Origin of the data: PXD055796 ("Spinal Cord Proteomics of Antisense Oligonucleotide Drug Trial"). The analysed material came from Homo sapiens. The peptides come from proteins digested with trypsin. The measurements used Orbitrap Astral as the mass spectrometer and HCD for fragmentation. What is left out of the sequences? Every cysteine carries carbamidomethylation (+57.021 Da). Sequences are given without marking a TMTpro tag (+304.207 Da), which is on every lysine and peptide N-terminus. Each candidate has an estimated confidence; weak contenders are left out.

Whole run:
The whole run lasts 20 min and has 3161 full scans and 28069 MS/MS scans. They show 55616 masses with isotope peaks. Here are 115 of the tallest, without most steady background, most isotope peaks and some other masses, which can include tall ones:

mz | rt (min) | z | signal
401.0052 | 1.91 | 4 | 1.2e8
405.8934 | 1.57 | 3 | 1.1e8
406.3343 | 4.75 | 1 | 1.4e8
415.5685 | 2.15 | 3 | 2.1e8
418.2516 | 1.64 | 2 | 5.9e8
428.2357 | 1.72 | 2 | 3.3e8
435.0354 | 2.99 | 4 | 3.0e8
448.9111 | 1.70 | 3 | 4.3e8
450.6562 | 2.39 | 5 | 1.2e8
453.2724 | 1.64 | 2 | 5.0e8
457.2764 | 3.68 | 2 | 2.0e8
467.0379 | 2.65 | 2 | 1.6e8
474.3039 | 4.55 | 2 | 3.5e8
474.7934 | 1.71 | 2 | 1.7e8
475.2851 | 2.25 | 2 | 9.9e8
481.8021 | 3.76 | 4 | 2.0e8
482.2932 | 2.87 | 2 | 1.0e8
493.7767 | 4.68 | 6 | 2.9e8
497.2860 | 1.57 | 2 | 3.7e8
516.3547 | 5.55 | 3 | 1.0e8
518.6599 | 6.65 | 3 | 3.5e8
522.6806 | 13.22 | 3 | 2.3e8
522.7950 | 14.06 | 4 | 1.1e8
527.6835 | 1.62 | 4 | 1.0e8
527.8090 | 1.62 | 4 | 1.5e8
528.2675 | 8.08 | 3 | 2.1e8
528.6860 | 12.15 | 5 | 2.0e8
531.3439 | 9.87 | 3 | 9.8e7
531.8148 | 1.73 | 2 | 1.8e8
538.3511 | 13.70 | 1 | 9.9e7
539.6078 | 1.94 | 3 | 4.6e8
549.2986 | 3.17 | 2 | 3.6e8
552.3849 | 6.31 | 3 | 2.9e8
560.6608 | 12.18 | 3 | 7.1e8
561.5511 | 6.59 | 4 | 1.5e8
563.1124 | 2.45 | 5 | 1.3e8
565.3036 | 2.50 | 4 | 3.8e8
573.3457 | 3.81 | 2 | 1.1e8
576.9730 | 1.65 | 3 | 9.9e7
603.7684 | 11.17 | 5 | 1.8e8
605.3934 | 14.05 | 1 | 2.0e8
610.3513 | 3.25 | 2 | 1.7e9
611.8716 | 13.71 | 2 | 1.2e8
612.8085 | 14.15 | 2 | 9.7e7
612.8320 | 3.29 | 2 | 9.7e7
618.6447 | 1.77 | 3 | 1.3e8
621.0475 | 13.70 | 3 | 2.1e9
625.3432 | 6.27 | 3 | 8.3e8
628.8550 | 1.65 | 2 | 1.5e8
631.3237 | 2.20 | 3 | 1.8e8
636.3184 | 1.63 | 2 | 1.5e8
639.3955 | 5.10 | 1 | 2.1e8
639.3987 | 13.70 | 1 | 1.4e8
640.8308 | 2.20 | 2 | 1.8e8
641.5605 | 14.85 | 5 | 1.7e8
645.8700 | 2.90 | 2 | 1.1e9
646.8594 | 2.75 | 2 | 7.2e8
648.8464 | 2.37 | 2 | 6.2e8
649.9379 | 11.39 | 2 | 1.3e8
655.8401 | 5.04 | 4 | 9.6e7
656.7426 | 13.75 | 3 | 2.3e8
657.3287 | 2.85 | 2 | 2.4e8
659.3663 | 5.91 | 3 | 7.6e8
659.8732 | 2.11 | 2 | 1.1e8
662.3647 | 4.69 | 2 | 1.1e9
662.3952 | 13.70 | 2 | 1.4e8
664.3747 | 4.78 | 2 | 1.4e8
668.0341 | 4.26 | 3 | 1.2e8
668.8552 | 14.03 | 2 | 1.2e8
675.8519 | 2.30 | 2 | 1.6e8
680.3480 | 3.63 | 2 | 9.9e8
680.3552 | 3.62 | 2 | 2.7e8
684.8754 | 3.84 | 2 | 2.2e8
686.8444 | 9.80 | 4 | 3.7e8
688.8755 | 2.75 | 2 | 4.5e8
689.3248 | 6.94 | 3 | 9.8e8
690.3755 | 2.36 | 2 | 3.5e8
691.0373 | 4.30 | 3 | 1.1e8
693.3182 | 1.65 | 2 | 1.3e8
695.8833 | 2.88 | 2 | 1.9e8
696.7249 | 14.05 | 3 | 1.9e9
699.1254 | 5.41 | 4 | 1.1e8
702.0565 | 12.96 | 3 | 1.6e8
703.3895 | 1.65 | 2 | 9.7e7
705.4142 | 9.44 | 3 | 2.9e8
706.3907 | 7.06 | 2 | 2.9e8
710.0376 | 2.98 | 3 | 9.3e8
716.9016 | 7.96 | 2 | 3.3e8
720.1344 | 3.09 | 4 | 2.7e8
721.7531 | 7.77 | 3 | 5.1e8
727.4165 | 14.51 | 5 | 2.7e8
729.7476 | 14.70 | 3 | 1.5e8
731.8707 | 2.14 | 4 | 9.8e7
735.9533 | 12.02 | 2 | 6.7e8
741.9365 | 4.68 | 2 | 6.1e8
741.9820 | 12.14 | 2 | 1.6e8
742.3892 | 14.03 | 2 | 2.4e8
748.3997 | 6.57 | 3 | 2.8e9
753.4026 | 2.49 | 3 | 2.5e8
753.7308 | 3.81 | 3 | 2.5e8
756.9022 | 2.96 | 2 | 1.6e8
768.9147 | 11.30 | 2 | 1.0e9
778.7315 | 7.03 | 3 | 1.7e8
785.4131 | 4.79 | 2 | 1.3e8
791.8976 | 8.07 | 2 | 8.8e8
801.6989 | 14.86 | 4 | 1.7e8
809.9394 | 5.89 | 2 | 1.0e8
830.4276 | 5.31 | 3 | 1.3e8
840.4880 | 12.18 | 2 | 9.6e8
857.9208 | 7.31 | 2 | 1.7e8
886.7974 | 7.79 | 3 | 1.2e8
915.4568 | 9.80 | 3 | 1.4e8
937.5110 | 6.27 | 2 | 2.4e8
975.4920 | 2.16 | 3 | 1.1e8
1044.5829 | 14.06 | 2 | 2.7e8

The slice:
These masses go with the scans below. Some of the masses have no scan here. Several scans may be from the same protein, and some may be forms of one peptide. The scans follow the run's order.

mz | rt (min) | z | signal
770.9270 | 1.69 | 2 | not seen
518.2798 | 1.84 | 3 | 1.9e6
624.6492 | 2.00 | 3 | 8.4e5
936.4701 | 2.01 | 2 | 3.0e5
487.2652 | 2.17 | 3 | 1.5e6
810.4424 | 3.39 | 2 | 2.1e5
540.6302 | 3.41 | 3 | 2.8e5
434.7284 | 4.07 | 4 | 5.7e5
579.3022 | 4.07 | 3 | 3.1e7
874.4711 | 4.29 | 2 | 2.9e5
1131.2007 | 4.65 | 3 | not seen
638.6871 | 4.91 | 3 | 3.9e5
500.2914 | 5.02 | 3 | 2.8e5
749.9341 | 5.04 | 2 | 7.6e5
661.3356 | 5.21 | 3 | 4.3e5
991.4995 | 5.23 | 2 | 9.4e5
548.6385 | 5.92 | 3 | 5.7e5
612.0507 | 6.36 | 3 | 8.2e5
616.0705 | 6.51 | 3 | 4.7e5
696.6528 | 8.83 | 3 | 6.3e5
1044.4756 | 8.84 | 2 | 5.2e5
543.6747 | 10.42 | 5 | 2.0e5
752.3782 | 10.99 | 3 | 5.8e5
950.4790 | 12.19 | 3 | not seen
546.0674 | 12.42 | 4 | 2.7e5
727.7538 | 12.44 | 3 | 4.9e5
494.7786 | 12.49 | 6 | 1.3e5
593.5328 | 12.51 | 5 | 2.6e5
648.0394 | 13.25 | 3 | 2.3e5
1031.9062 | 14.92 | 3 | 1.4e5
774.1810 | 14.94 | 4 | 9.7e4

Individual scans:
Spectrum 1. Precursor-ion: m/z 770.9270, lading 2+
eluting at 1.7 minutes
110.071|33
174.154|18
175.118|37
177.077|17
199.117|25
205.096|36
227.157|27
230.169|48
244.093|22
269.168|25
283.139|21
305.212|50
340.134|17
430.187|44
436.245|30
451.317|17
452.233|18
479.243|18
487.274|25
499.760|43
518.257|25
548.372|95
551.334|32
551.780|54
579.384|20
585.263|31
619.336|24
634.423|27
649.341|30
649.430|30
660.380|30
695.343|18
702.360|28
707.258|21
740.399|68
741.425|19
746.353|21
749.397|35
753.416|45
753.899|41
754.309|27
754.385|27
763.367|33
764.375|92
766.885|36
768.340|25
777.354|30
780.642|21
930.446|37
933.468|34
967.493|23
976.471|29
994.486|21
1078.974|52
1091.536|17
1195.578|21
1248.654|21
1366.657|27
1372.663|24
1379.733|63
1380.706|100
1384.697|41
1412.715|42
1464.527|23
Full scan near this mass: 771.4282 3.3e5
Marked peaks: 451.32: y1+, 548.37: y2+, 649.43: y3+, 649.34: b4+, 764.38: b5+, 746.35: b5-H2O+, 976.47: b7-NH3+, 305.21: cleaved tag
Interpretation: SGAEDQTPK (confidence 0.90)

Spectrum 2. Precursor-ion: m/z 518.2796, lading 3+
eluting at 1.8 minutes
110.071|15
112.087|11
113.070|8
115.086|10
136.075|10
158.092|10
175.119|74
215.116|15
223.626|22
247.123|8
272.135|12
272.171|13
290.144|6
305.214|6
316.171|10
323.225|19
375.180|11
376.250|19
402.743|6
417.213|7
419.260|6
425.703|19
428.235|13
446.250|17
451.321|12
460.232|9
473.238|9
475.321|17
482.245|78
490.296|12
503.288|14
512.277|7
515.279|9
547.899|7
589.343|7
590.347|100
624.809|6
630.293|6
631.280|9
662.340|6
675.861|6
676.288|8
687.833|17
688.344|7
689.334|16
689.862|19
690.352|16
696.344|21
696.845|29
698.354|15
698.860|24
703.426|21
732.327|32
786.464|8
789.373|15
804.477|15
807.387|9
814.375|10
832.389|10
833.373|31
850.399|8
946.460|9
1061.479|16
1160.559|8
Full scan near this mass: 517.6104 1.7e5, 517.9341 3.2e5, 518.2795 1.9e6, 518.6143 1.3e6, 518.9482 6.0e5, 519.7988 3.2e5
Marked peaks: 175.12: y1+, 290.14: y2+, 446.25: y3+, 223.63: y3++, 375.18: y6++, 850.40: y7+, 425.70: y7++, 482.25: y8++, 376.25: b1+, 475.32: b2+, 590.35: b3+, 703.43: b4+, 804.48: b5+, 689.86: b10++, 158.09: y1-NH3+, 272.14: y2-H2O+, 428.24: y3-H2O+, 215.12: y3-NH3++, 630.29: y5-H2O+, 631.28: y5-NH3+, 732.33: y6-NH3+, 832.39: y7-H2O+, 833.37: y7-NH3+, 946.46: y8-NH3+, 473.24: y8-H2O++, 1061.48: y9-NH3+, 1160.56: y10-NH3+, 786.46: b5-H2O+, 512.28: prec-H2O+++, 112.09: imm(R-NH3), 305.21: cleaved tag
Interpretation: AVDITTSDRDR (confidence 0.99)

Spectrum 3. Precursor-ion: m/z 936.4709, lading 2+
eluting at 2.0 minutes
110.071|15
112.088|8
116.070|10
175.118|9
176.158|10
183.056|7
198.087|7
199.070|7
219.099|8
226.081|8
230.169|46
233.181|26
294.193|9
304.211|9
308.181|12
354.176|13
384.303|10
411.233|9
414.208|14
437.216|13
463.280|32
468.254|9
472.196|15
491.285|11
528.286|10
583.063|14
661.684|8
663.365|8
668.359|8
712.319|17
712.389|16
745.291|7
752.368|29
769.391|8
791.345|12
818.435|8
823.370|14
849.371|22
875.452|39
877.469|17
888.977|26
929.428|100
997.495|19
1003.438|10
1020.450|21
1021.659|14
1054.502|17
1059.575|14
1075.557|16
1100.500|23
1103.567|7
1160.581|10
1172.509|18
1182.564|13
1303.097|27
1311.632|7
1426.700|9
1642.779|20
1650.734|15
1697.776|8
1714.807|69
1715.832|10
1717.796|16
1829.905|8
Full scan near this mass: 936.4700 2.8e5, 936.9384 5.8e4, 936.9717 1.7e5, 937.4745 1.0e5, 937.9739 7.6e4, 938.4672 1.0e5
Marked peaks: 175.12: y1+, 528.29: y6+, 769.39: y9+, 997.50: y11+, 1054.50: y12+, 1182.56: y13+, 491.29: b2+, 818.44: b6+, 875.45: b7+, 1103.57: b9+, 1160.58: b10+, 752.37: y9-NH3+, 463.28: a2+, 1075.56: a9+, 354.18: int. AQGP, 112.09: imm(R-NH3)
Interpretation: GEAGAQGPMGPSGPAGAR (confidence 0.90)

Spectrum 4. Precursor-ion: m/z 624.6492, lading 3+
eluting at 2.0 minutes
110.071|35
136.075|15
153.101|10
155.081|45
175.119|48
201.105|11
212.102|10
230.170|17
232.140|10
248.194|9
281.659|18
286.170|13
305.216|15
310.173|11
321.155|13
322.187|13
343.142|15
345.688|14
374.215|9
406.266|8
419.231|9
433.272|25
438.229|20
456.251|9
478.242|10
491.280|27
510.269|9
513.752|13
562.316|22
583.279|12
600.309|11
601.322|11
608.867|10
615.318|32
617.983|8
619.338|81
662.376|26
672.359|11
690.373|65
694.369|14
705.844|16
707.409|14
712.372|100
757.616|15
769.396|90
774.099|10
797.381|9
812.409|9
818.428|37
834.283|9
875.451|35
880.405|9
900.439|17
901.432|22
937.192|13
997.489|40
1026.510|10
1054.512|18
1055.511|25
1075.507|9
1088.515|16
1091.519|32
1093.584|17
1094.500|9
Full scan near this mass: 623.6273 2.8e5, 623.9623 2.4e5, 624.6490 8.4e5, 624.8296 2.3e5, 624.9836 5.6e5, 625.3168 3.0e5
Same neutral mass as scan 3, in a different charge state and at about the same time. Shared peaks include scan 3's b2+, b6+, b7+, y1+, y9+, y11+ and y12+.
Marked peaks: 175.12: y1+, 374.22: y4+, 615.32: y7+, 712.37: y8+, 769.40: y9+, 900.44: y10+, 997.49: y11+, 1054.51: y12+, 491.28: b2+, 562.32: b3+, 619.34: b4+, 690.37: b5+, 818.43: b6+, 875.45: b7+, 694.37: y8-H2O+, 583.28: y13-NH3++, 601.32: b4-H2O+, 672.36: b5-H2O+, 662.38: a5+, 155.08: int. GP, 343.14: int. GPMG, 305.22: cleaved tag
Interpretation: GEAGAQGPMGPSGPAGAR (confidence 0.99)

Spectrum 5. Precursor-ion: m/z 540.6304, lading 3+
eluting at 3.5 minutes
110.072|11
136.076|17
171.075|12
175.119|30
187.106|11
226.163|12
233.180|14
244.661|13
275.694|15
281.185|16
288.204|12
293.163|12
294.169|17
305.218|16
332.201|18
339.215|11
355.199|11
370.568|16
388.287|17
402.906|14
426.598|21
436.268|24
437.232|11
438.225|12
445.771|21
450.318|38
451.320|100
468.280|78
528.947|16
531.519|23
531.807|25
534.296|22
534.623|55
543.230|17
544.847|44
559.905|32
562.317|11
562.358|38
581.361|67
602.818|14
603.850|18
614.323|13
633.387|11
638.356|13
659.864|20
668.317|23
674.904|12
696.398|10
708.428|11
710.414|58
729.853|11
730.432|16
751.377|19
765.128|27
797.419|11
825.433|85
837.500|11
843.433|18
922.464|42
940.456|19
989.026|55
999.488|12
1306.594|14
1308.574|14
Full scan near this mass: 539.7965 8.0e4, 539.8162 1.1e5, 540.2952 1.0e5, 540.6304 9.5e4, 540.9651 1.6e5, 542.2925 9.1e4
Marked peaks: 451.32: y1+, 226.16: y1++, 468.28: b1+, 581.36: b2+, 710.41: b3+, 825.43: b4+, 940.46: b5+, 562.36: y2-NH3+, 332.20: y3-NH3++, 534.62: prec-H2O+++, 136.08: imm(Y)
Interpretation: YIEDDTQK (confidence 0.95)

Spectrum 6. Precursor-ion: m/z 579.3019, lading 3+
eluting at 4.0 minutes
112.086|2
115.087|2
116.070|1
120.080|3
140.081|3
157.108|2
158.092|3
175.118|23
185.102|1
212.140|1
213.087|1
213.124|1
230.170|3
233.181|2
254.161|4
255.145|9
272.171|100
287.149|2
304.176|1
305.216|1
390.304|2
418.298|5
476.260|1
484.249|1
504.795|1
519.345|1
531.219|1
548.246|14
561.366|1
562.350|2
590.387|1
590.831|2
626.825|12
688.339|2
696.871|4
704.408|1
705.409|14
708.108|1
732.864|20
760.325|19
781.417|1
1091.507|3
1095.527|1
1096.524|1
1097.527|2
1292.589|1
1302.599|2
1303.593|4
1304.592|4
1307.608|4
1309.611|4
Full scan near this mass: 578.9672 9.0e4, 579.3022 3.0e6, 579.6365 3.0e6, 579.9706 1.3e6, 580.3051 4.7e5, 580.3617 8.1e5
Marked peaks: 175.12: y1+, 272.17: y2+, 484.25: y4+, 418.30: b1+, 519.35: b2+, 590.39: b3+, 705.41: b4+, 504.80: b6++, 626.83: b8++, 732.86: b10++, 157.11: y1-H2O+, 158.09: y1-NH3+, 254.16: y2-H2O+, 255.15: y2-NH3+, 390.30: a1+, 213.09: int. DP, 304.18: int. FR, 548.25: int. DFRE, 112.09: imm(R-NH3), 120.08: imm(F), 305.22: cleaved tag
Interpretation: LTADFREDPDPR (confidence 0.99)

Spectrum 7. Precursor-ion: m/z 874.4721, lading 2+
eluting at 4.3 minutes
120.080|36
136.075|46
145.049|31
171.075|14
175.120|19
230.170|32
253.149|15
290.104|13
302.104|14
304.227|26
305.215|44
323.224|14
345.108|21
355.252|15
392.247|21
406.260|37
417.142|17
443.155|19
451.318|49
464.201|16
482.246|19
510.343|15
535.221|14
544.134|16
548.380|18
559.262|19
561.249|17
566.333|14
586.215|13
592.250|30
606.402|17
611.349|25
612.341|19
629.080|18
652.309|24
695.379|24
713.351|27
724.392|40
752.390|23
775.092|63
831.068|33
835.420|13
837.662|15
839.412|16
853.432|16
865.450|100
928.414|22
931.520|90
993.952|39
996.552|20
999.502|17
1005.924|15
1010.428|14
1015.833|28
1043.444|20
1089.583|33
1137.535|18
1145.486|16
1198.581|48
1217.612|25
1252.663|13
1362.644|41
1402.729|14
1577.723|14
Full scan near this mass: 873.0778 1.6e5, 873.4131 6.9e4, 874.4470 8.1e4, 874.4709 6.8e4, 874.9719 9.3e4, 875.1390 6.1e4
Marked peaks: no assignments
Interpretation: none found

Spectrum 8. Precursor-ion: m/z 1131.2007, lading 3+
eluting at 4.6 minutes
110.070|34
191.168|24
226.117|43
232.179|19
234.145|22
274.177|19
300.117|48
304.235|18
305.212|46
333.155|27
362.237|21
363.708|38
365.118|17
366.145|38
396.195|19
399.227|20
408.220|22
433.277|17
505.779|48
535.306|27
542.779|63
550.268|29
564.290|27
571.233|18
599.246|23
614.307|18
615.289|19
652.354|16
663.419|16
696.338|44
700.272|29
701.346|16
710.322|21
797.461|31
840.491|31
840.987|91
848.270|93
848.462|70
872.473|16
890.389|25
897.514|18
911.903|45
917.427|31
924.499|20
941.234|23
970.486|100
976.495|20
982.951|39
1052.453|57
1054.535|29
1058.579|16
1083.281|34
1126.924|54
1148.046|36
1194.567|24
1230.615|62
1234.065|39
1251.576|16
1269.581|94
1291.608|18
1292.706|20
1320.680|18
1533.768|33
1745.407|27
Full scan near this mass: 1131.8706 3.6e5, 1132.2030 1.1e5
Marked peaks: 614.31: y6+, 701.35: y7+, 970.49: y10+, 550.27: y11++, 1269.58: y13+, 1234.07: y25++, 362.24: b1+, 797.46: b6+, 1320.68: b12+, 1251.58: y13-H2O+, 1292.71: a12+
Interpretation: GPP(ox)GPAGAP(ox)GPQGFQGNP(ox)GEP(ox)GEP(ox)GVSGPMGPR (confidence 0.35)

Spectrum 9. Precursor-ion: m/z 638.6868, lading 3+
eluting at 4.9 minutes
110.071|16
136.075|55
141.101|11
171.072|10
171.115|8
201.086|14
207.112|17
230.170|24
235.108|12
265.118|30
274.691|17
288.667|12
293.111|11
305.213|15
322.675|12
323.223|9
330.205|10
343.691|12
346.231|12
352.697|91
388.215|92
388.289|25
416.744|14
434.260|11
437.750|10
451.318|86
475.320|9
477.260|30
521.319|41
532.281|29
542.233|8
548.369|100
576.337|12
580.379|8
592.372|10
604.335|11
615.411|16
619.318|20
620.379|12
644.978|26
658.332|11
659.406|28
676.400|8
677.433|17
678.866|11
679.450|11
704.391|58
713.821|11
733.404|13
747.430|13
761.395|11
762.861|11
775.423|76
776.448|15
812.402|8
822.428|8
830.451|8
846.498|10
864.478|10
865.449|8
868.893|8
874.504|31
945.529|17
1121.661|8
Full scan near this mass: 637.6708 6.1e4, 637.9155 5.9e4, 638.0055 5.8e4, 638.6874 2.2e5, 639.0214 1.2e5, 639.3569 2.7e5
Marked peaks: 451.32: y1+, 548.37: y2+, 274.69: y2++, 477.26: b2+, 576.34: b3+, 704.39: b4+, 775.42: b5+, 874.50: b6+, 945.53: b7+, 659.41: y3-H2O+, 330.21: y3-H2O++, 747.43: a5+, 846.50: a6+, 136.08: imm(Y), 305.21: cleaved tag
Interpretation: GDVQAVAYEEPK (confidence 0.99)

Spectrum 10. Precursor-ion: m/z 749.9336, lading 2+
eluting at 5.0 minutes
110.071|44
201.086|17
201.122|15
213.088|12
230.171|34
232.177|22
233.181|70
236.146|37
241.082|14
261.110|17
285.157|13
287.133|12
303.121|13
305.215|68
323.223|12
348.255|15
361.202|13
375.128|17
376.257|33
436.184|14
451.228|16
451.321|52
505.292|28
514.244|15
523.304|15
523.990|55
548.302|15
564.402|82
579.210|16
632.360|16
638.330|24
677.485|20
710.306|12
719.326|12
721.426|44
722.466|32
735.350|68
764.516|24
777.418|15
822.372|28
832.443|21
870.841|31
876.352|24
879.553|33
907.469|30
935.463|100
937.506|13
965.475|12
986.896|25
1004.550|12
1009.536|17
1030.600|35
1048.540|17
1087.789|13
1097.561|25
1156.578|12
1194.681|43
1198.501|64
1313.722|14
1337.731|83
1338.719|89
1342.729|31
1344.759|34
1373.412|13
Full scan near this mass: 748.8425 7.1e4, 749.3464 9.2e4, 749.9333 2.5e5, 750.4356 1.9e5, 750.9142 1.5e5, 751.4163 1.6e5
Marked peaks: 451.32: y1+, 564.40: y2+, 677.49: y3+, 764.52: y4+, 879.55: y5+, 376.26: b1+, 505.29: b2+, 735.35: b4+, 822.37: b5+, 935.46: b6+, 1048.54: b7+, 348.26: a1+, 907.47: a6+, 305.22: cleaved tag
Interpretation: AEDDSILK (confidence 0.99)

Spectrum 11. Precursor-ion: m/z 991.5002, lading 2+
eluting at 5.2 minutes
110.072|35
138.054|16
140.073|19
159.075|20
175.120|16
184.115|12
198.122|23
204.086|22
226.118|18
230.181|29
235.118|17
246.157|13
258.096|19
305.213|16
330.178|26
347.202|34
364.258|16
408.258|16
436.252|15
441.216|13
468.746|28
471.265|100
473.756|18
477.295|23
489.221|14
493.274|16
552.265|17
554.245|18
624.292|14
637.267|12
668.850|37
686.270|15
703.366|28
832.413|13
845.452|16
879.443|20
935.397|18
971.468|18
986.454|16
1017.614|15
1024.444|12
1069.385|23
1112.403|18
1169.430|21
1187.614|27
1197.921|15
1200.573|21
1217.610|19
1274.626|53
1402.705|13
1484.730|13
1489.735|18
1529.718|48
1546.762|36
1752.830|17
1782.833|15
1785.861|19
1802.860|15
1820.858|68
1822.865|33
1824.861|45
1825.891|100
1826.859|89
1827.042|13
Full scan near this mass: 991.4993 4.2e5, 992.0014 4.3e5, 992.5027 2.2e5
Marked peaks: 175.12: y1+, 347.20: y3+, 703.37: y6+, 832.41: y7+, 1217.61: y11+, 1274.63: y12+, 1402.71: y13+, 1489.74: y14+, 1546.76: y15+, 436.25: b1+, 493.27: b2+, 879.44: b6+, 330.18: y3-NH3+, 1200.57: y11-NH3+, 1529.72: y15-NH3+, 408.26: a1+, 305.21: cleaved tag
Interpretation: MGSQGNLSAEVEQATR (confidence 0.99)

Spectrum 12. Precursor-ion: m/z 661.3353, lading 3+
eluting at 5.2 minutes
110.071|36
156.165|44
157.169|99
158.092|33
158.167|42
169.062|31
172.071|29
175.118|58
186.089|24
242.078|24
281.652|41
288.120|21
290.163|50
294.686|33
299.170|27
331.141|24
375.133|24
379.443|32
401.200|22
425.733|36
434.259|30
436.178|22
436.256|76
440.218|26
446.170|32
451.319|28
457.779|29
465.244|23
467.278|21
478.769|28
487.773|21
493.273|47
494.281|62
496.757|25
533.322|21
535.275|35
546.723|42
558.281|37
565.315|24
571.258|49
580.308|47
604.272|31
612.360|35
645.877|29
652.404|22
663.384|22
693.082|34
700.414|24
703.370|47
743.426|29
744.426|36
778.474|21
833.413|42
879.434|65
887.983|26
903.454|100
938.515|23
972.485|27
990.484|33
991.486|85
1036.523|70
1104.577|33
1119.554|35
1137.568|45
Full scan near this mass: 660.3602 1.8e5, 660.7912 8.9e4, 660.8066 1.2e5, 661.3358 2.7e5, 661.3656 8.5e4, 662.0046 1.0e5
The same neutral mass as scan 11, in a different charge state and at about the same time. Recurring here: scan 11's b1+, b2+, b6+, y1+ and y6+.
Marked peaks: 175.12: y1+, 703.37: y6+, 903.45: y8+, 990.48: y9+, 436.26: b1+, 493.27: b2+, 580.31: b3+, 879.43: b6+, 158.09: y1-NH3+, 972.49: y9-H2O+, 288.12: int. SAE, 401.20: int. LSAE
Interpretation: MGSQGNLSAEVEQATR (confidence 0.99)

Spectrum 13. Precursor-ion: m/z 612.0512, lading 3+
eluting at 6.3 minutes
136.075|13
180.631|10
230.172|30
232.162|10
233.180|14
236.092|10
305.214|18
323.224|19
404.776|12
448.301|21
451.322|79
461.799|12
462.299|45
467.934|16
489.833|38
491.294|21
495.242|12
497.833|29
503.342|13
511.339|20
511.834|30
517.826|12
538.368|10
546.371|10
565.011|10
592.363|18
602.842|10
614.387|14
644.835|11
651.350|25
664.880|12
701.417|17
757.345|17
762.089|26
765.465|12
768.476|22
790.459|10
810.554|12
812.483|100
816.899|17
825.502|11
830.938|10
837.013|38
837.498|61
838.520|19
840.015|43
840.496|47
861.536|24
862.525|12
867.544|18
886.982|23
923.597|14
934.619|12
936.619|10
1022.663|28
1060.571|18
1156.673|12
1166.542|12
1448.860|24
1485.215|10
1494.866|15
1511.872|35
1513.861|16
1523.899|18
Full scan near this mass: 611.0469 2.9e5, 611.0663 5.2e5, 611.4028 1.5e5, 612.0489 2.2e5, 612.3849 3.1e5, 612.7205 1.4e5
Marked peaks: 451.32: y1+, 614.39: y2+, 812.48: y4+, 491.29: b1+, 923.60: b2+, 462.30: b2++, 1022.66: b3+, 511.83: b3++, 136.08: imm(Y), 305.21: cleaved tag
Interpretation: WKVPTYK (confidence 0.90)

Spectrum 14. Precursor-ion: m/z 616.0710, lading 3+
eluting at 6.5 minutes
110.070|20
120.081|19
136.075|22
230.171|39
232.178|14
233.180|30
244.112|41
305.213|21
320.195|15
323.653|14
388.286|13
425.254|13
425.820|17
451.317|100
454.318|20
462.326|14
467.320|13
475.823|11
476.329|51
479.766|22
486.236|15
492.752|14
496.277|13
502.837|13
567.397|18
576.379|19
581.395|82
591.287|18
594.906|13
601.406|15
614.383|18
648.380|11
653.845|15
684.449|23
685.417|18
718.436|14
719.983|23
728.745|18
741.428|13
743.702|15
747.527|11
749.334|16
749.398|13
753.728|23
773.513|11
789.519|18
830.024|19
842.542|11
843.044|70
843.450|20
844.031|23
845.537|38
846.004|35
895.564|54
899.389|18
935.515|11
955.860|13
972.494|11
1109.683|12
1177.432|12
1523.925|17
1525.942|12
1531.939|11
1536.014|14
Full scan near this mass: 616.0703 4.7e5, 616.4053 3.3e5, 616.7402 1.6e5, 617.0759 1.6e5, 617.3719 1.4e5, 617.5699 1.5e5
Marked peaks: 451.32: y1+, 614.38: y2+, 685.42: y3+, 895.56: y5+, 1109.68: y7+, 476.33: b3++, 581.40: b5++, 467.32: b3-H2O++, 136.08: imm(Y), 305.21: cleaved tag
Interpretation: KLTPLAYK (confidence 0.95)

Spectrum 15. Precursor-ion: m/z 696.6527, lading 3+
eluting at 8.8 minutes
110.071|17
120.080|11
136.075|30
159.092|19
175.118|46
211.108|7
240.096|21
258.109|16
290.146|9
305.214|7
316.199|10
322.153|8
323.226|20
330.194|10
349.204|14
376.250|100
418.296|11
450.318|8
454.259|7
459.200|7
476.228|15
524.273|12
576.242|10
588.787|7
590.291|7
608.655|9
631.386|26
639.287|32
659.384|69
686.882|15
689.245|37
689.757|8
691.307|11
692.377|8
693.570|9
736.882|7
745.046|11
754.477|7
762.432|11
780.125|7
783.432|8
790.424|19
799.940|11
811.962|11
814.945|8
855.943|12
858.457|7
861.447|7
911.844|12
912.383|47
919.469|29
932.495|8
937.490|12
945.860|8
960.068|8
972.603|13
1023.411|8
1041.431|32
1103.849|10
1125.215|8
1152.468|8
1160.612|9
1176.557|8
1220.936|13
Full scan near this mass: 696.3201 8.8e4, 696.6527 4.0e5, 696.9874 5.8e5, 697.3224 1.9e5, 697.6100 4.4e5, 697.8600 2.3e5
Marked peaks: 175.12: y1+, 290.15: y2+, 476.23: y3+, 639.29: y4+, 912.38: y7+, 1041.43: y8+, 376.25: b1+, 659.38: b3+, 790.42: b4+, 919.47: b5+, 1176.56: b7+, 459.20: y3-NH3+, 1023.41: y8-H2O+, 1152.47: y9-NH3+, 576.24: y9-H2O++, 631.39: a3+, 762.43: a4+, 240.10: int. EQ-H2O, 258.11: int. EQ, 136.08: imm(Y), 159.09: imm(W), 305.21: cleaved tag
Interpretation: APWMEQEGSEYWDR (confidence 0.99)

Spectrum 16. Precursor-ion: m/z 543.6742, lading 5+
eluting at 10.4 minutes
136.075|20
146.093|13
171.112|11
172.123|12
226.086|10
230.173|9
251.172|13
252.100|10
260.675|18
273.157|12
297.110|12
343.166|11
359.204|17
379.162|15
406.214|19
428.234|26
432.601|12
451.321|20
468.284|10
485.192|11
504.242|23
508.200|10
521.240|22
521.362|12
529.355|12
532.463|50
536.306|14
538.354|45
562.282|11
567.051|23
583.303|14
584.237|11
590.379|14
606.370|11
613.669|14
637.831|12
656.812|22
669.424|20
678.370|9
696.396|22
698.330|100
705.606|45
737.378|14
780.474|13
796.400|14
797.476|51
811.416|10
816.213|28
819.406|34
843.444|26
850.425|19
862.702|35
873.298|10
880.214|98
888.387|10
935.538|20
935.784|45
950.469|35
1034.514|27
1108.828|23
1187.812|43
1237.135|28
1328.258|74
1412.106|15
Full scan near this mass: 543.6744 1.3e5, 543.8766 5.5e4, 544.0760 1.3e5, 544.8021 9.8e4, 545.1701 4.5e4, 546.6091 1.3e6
Marked peaks: 451.32: y1+, 538.35: y2+, 780.47: y4+, 468.28: b1+, 583.30: b2+, 698.33: b3+, 811.42: b4+, 260.68: y2-H2O++, 850.43: y12-H2O++, 136.08: imm(Y)
Interpretation: YDDIEGAN(deam)YFQQANELSK (confidence 0.35); YDDIEGANYFQQAN(deam)ELSK (confidence 0.20); YDDIEGANYFQQ(deam)ANELSK (confidence 0.05); YDDIEGANYFQ(deam)QANELSK (confidence 0.05)

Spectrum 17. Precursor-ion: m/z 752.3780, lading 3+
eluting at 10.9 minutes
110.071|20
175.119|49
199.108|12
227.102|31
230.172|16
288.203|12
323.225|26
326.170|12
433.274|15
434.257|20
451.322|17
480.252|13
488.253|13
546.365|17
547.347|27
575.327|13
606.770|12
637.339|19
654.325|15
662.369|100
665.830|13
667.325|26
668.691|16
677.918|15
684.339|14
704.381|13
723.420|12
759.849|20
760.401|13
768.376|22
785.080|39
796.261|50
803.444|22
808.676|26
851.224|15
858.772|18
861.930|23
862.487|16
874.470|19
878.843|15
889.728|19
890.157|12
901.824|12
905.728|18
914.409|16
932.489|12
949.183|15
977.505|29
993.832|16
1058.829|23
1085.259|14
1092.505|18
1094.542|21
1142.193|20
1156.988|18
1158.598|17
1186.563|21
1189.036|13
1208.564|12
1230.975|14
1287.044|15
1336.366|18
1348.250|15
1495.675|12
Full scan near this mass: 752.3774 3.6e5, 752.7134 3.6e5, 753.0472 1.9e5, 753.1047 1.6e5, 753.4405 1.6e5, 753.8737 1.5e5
Marked peaks: 175.12: y1+, 288.20: y2+, 667.33: y5+, 768.38: y6+, 434.26: b1+, 547.35: b2+, 662.37: b3+, 862.49: b5+, 977.51: b6+, 704.38: y6-CH4SO+, 803.44: y7-CH4SO+, 932.49: y8-CH4SO+, 326.17: int. PEV
Interpretation: ELDLSDANPEVTMTM(ox)LR (confidence 0.60); ELDLSDANPEVTM(ox)TMLR (confidence 0.35)
The doubt is over which residue is modified.

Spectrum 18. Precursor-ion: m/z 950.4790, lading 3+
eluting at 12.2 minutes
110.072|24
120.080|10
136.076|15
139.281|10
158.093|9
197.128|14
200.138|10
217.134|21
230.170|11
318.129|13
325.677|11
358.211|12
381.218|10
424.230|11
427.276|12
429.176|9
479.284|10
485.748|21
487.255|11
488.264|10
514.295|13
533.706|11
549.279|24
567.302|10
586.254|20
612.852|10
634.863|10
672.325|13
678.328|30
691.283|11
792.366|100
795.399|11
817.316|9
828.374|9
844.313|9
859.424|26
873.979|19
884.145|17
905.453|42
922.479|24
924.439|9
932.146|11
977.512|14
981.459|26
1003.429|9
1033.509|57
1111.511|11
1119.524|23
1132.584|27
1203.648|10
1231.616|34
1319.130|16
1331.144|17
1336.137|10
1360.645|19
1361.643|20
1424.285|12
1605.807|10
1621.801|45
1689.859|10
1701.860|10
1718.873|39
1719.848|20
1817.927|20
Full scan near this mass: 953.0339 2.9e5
Marked peaks: 795.40: y7+, 924.44: y8+, 981.46: y9+, 1231.62: y11+, 1360.65: y12+, 859.42: y15++, 549.28: b2+, 678.33: b3+, 792.37: b4+, 905.45: b5+, 1033.51: b6+, 1132.58: b7+, 158.09: y1-NH3+, 318.13: int. EST, 358.21: int. PFL, 487.26: int. PFLE, 110.07: imm(H), 120.08: imm(F), 1361.64: y12+ iso1
Interpretation: EDENLQVPFLELHGESTEFVGR (confidence 0.99)

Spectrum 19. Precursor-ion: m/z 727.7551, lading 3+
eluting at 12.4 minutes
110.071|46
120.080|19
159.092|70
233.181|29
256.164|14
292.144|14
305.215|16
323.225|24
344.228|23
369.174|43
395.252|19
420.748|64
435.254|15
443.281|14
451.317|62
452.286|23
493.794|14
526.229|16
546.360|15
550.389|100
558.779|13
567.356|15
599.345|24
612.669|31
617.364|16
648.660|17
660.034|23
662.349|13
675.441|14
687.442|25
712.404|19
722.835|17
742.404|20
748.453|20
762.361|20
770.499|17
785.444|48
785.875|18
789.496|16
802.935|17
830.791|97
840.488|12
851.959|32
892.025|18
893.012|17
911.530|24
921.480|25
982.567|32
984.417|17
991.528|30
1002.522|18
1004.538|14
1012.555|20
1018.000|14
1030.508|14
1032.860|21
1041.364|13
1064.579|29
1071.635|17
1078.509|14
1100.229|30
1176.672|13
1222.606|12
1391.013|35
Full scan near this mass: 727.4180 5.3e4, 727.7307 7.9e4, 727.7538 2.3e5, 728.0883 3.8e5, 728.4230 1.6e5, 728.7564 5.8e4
Marked peaks: 451.32: y1+, 550.39: y2+, 687.44: y3+, 344.23: y3++, 443.28: y5++, 1071.64: y6+, 452.29: b1+, 599.35: b2+, 840.49: b4+, 911.53: b5+, 982.57: b6+, 770.50: y4-H2O+, 256.16: int. LAA, 110.07: imm(H), 120.08: imm(F), 159.09: imm(W), 305.22: cleaved tag
Interpretation: FFQLAAQWPTHVK (confidence 0.99)

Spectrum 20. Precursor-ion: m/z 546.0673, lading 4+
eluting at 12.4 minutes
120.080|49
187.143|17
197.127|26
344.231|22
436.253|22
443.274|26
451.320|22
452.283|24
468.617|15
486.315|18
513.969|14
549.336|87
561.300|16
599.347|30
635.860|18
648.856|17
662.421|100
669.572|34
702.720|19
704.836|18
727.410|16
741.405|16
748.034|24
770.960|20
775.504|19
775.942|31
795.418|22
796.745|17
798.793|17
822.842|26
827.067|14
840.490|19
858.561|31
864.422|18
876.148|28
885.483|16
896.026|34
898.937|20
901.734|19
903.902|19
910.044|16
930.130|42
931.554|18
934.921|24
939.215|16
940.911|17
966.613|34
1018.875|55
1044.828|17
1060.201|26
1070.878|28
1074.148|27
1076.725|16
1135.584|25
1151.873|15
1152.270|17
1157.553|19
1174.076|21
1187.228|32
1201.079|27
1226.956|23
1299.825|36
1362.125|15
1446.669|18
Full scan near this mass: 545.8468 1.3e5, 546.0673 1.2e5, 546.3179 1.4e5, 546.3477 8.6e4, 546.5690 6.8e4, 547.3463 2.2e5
Same neutral mass as scan 19, in a different charge state and at about the same time. The peaks in common include scan 19's b1+, b2+, b4+, y1+, y3++ and y5++.
Marked peaks: 451.32: y1+, 344.23: y3++, 443.27: y5++, 635.86: y8++, 452.28: b1+, 599.35: b2+, 727.41: b3+, 840.49: b4+, 120.08: imm(F)
Interpretation: FFQLAAQWPTHVK (confidence 0.90)

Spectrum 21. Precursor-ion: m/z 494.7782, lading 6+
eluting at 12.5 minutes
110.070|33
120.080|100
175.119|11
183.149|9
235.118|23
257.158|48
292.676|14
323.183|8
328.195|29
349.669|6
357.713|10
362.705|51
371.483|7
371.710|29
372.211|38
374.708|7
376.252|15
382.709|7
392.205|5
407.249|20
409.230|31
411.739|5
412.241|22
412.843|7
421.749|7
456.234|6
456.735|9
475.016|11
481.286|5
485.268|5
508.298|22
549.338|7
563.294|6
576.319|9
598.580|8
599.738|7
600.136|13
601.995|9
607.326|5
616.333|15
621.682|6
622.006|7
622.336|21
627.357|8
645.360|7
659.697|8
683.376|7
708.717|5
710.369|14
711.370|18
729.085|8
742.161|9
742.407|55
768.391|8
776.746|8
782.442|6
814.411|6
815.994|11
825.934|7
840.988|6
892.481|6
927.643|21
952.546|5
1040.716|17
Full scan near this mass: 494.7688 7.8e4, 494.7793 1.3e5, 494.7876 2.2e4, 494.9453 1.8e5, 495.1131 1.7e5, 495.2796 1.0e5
Marked peaks: 175.12: y1+, 409.23: y3+, 508.30: y4+, 645.36: y5+, 323.18: y5++, 952.55: y8+, 768.39: y13++, 621.68: y16+++, 376.25: b1+, 257.16: b2++, 292.68: b3++, 328.20: b4++, 742.41: b5+, 371.71: b5++, 392.21: y3-NH3+, 362.71: b5-H2O++, 412.24: b6-H2O++, 235.12: int. PH, 110.07: imm(H), 120.08: imm(F)
Interpretation: AHAASVFLTLLHFDSPPIPHVPHR (confidence 0.99)

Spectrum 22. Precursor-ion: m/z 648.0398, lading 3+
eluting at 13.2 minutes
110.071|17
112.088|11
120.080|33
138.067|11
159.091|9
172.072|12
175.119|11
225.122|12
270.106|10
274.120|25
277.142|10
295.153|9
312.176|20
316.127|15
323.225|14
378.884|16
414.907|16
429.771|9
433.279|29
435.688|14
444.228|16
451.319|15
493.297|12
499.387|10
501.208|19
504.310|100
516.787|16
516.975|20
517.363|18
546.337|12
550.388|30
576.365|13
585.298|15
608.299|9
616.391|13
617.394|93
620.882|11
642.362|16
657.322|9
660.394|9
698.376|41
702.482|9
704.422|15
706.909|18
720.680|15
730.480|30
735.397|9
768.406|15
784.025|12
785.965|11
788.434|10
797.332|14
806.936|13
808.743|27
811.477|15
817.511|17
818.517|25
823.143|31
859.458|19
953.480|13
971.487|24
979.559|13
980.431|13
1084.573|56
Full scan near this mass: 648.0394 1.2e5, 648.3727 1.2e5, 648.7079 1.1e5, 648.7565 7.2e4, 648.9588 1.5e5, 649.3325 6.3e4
Marked peaks: 175.12: y1+, 312.18: y2+, 585.30: y4+, 698.38: y5+, 971.49: y7+, 1084.57: y8+, 433.28: b1+, 504.31: b2+, 617.39: b3+, 730.48: b4+, 295.15: y2-NH3+, 702.48: a4+, 642.36: prec-NH3+++, 110.07: imm(H), 112.09: imm(R-NH3)
Interpretation: QALLQLCLLLCHR (confidence 0.99)

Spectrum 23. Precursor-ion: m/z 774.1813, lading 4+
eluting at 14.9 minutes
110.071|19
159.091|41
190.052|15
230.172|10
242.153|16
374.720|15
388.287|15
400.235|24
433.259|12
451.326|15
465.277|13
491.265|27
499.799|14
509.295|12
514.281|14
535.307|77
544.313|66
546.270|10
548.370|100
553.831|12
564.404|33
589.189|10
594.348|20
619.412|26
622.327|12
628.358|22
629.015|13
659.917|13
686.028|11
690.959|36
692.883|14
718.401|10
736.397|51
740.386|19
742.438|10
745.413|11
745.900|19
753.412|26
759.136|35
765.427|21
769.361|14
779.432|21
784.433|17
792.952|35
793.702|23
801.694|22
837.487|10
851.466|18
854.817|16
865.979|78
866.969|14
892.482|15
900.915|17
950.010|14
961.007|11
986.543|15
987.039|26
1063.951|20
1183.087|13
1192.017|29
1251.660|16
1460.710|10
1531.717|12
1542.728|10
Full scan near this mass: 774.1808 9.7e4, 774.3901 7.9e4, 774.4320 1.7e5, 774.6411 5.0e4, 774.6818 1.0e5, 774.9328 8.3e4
Marked peaks: 451.33: y1+, 548.37: y2+, 619.41: y3+, 837.49: y5+, 465.28: b5++, 544.31: b7++, 745.41: b11++, 865.98: b13++, 986.54: b16++, 499.80: b6-H2O++, 535.31: b7-H2O++, 628.36: b9-H2O++, 692.88: b10-H2O++, 736.40: b11-H2O++, 792.95: b12-H2O++, 892.48: b14-H2O++, 242.15: int. IQ, 110.07: imm(H), 159.09: imm(W), 987.04: b16++ iso1
Interpretation: LFNHLSAVSESIQALGWVAM(ox)APK (confidence 0.90)

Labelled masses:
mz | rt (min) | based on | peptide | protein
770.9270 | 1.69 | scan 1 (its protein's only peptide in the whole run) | SGAEDQTPK | TGOLN2 (rests on one peptide)
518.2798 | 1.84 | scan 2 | AVDITTSDRDR | SHH (or a close relative)
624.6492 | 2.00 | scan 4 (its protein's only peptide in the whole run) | GEAGAQGPMGPSGPAGAR | COL2A1 (rests on one peptide)
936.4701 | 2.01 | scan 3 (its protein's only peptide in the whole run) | GEAGAQGPMGPSGPAGAR | COL2A1 (rests on one peptide)
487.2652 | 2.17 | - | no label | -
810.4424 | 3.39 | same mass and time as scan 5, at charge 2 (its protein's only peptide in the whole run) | YIEDDTQK | C9orf72 (rests on one peptide)
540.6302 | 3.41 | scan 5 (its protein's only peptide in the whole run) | YIEDDTQK | C9orf72 (rests on one peptide)
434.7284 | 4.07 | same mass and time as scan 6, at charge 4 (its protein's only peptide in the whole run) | LTADFREDPDPR | GOT1 (rests on one peptide)
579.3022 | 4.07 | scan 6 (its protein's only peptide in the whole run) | LTADFREDPDPR | GOT1 (rests on one peptide)
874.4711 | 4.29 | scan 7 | no label | -
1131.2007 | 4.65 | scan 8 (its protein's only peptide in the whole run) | GPP(ox)GPAGAP(ox)GPQGFQGNP(ox)GEP(ox)GEP(ox)GVSGPMGPR (only a guess) | COL2A1, if the peptide is right (rests on one peptide)
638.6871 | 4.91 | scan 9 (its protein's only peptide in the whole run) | GDVQAVAYEEPK | SMAD1 (rests on one peptide)
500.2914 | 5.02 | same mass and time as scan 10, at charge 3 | AEDDSILK | ATP5ME
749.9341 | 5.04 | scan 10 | AEDDSILK | ATP5ME
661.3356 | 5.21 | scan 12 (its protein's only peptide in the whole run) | MGSQGNLSAEVEQATR | ATP6V1G2 (rests on one peptide)
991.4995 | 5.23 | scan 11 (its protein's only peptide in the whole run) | MGSQGNLSAEVEQATR | ATP6V1G2 (rests on one peptide)
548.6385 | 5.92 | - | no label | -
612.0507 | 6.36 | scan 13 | WKVPTYK | PRKDC
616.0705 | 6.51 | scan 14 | KLTPLAYK | SHH
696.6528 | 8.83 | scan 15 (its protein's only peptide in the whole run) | APWMEQEGSEYWDR | HLA-E (rests on one peptide)
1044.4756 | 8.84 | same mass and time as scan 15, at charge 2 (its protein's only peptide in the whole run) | APWMEQEGSEYWDR | HLA-E (rests on one peptide)
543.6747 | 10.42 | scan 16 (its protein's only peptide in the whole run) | YDDIEGAN(deam)YFQQANELSK (only a guess) | NDUFS1, if the peptide is right (rests on one peptide)
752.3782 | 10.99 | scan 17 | ELDLSDANPEVTMTM(ox)LR (site uncertain) | ANKFY1
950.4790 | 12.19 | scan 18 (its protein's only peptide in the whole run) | EDENLQVPFLELHGESTEFVGR | MTMR3 (rests on one peptide)
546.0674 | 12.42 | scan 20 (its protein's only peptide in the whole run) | FFQLAAQWPTHVK | PACS1 (rests on one peptide)
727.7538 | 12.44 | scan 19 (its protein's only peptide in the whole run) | FFQLAAQWPTHVK | PACS1 (rests on one peptide)
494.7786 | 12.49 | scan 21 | AHAASVFLTLLHFDSPPIPHVPHR | TBCD
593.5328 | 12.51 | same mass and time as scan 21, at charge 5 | AHAASVFLTLLHFDSPPIPHVPHR | TBCD
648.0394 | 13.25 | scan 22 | QALLQLCLLLCHR | TBCD
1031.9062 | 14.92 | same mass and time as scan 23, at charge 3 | LFNHLSAVSESIQALGWVAM(ox)APK | CAP1
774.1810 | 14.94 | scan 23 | LFNHLSAVSESIQALGWVAM(ox)APK | CAP1

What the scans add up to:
- Scans 2 and 14: 2 peptides of Sonic hedgehog protein (SHH, Q15465). These scans cover residues 38-45 and 145-155 of its 462 residues. 1 of the peptides could also come from a close relative.
- Scans 21 and 22: 2 peptides of Tubulin-specific chaperone D (TBCD, Q9BTW9). These scans cover residues 919-942 and 1108-1120 of its 1192 residues.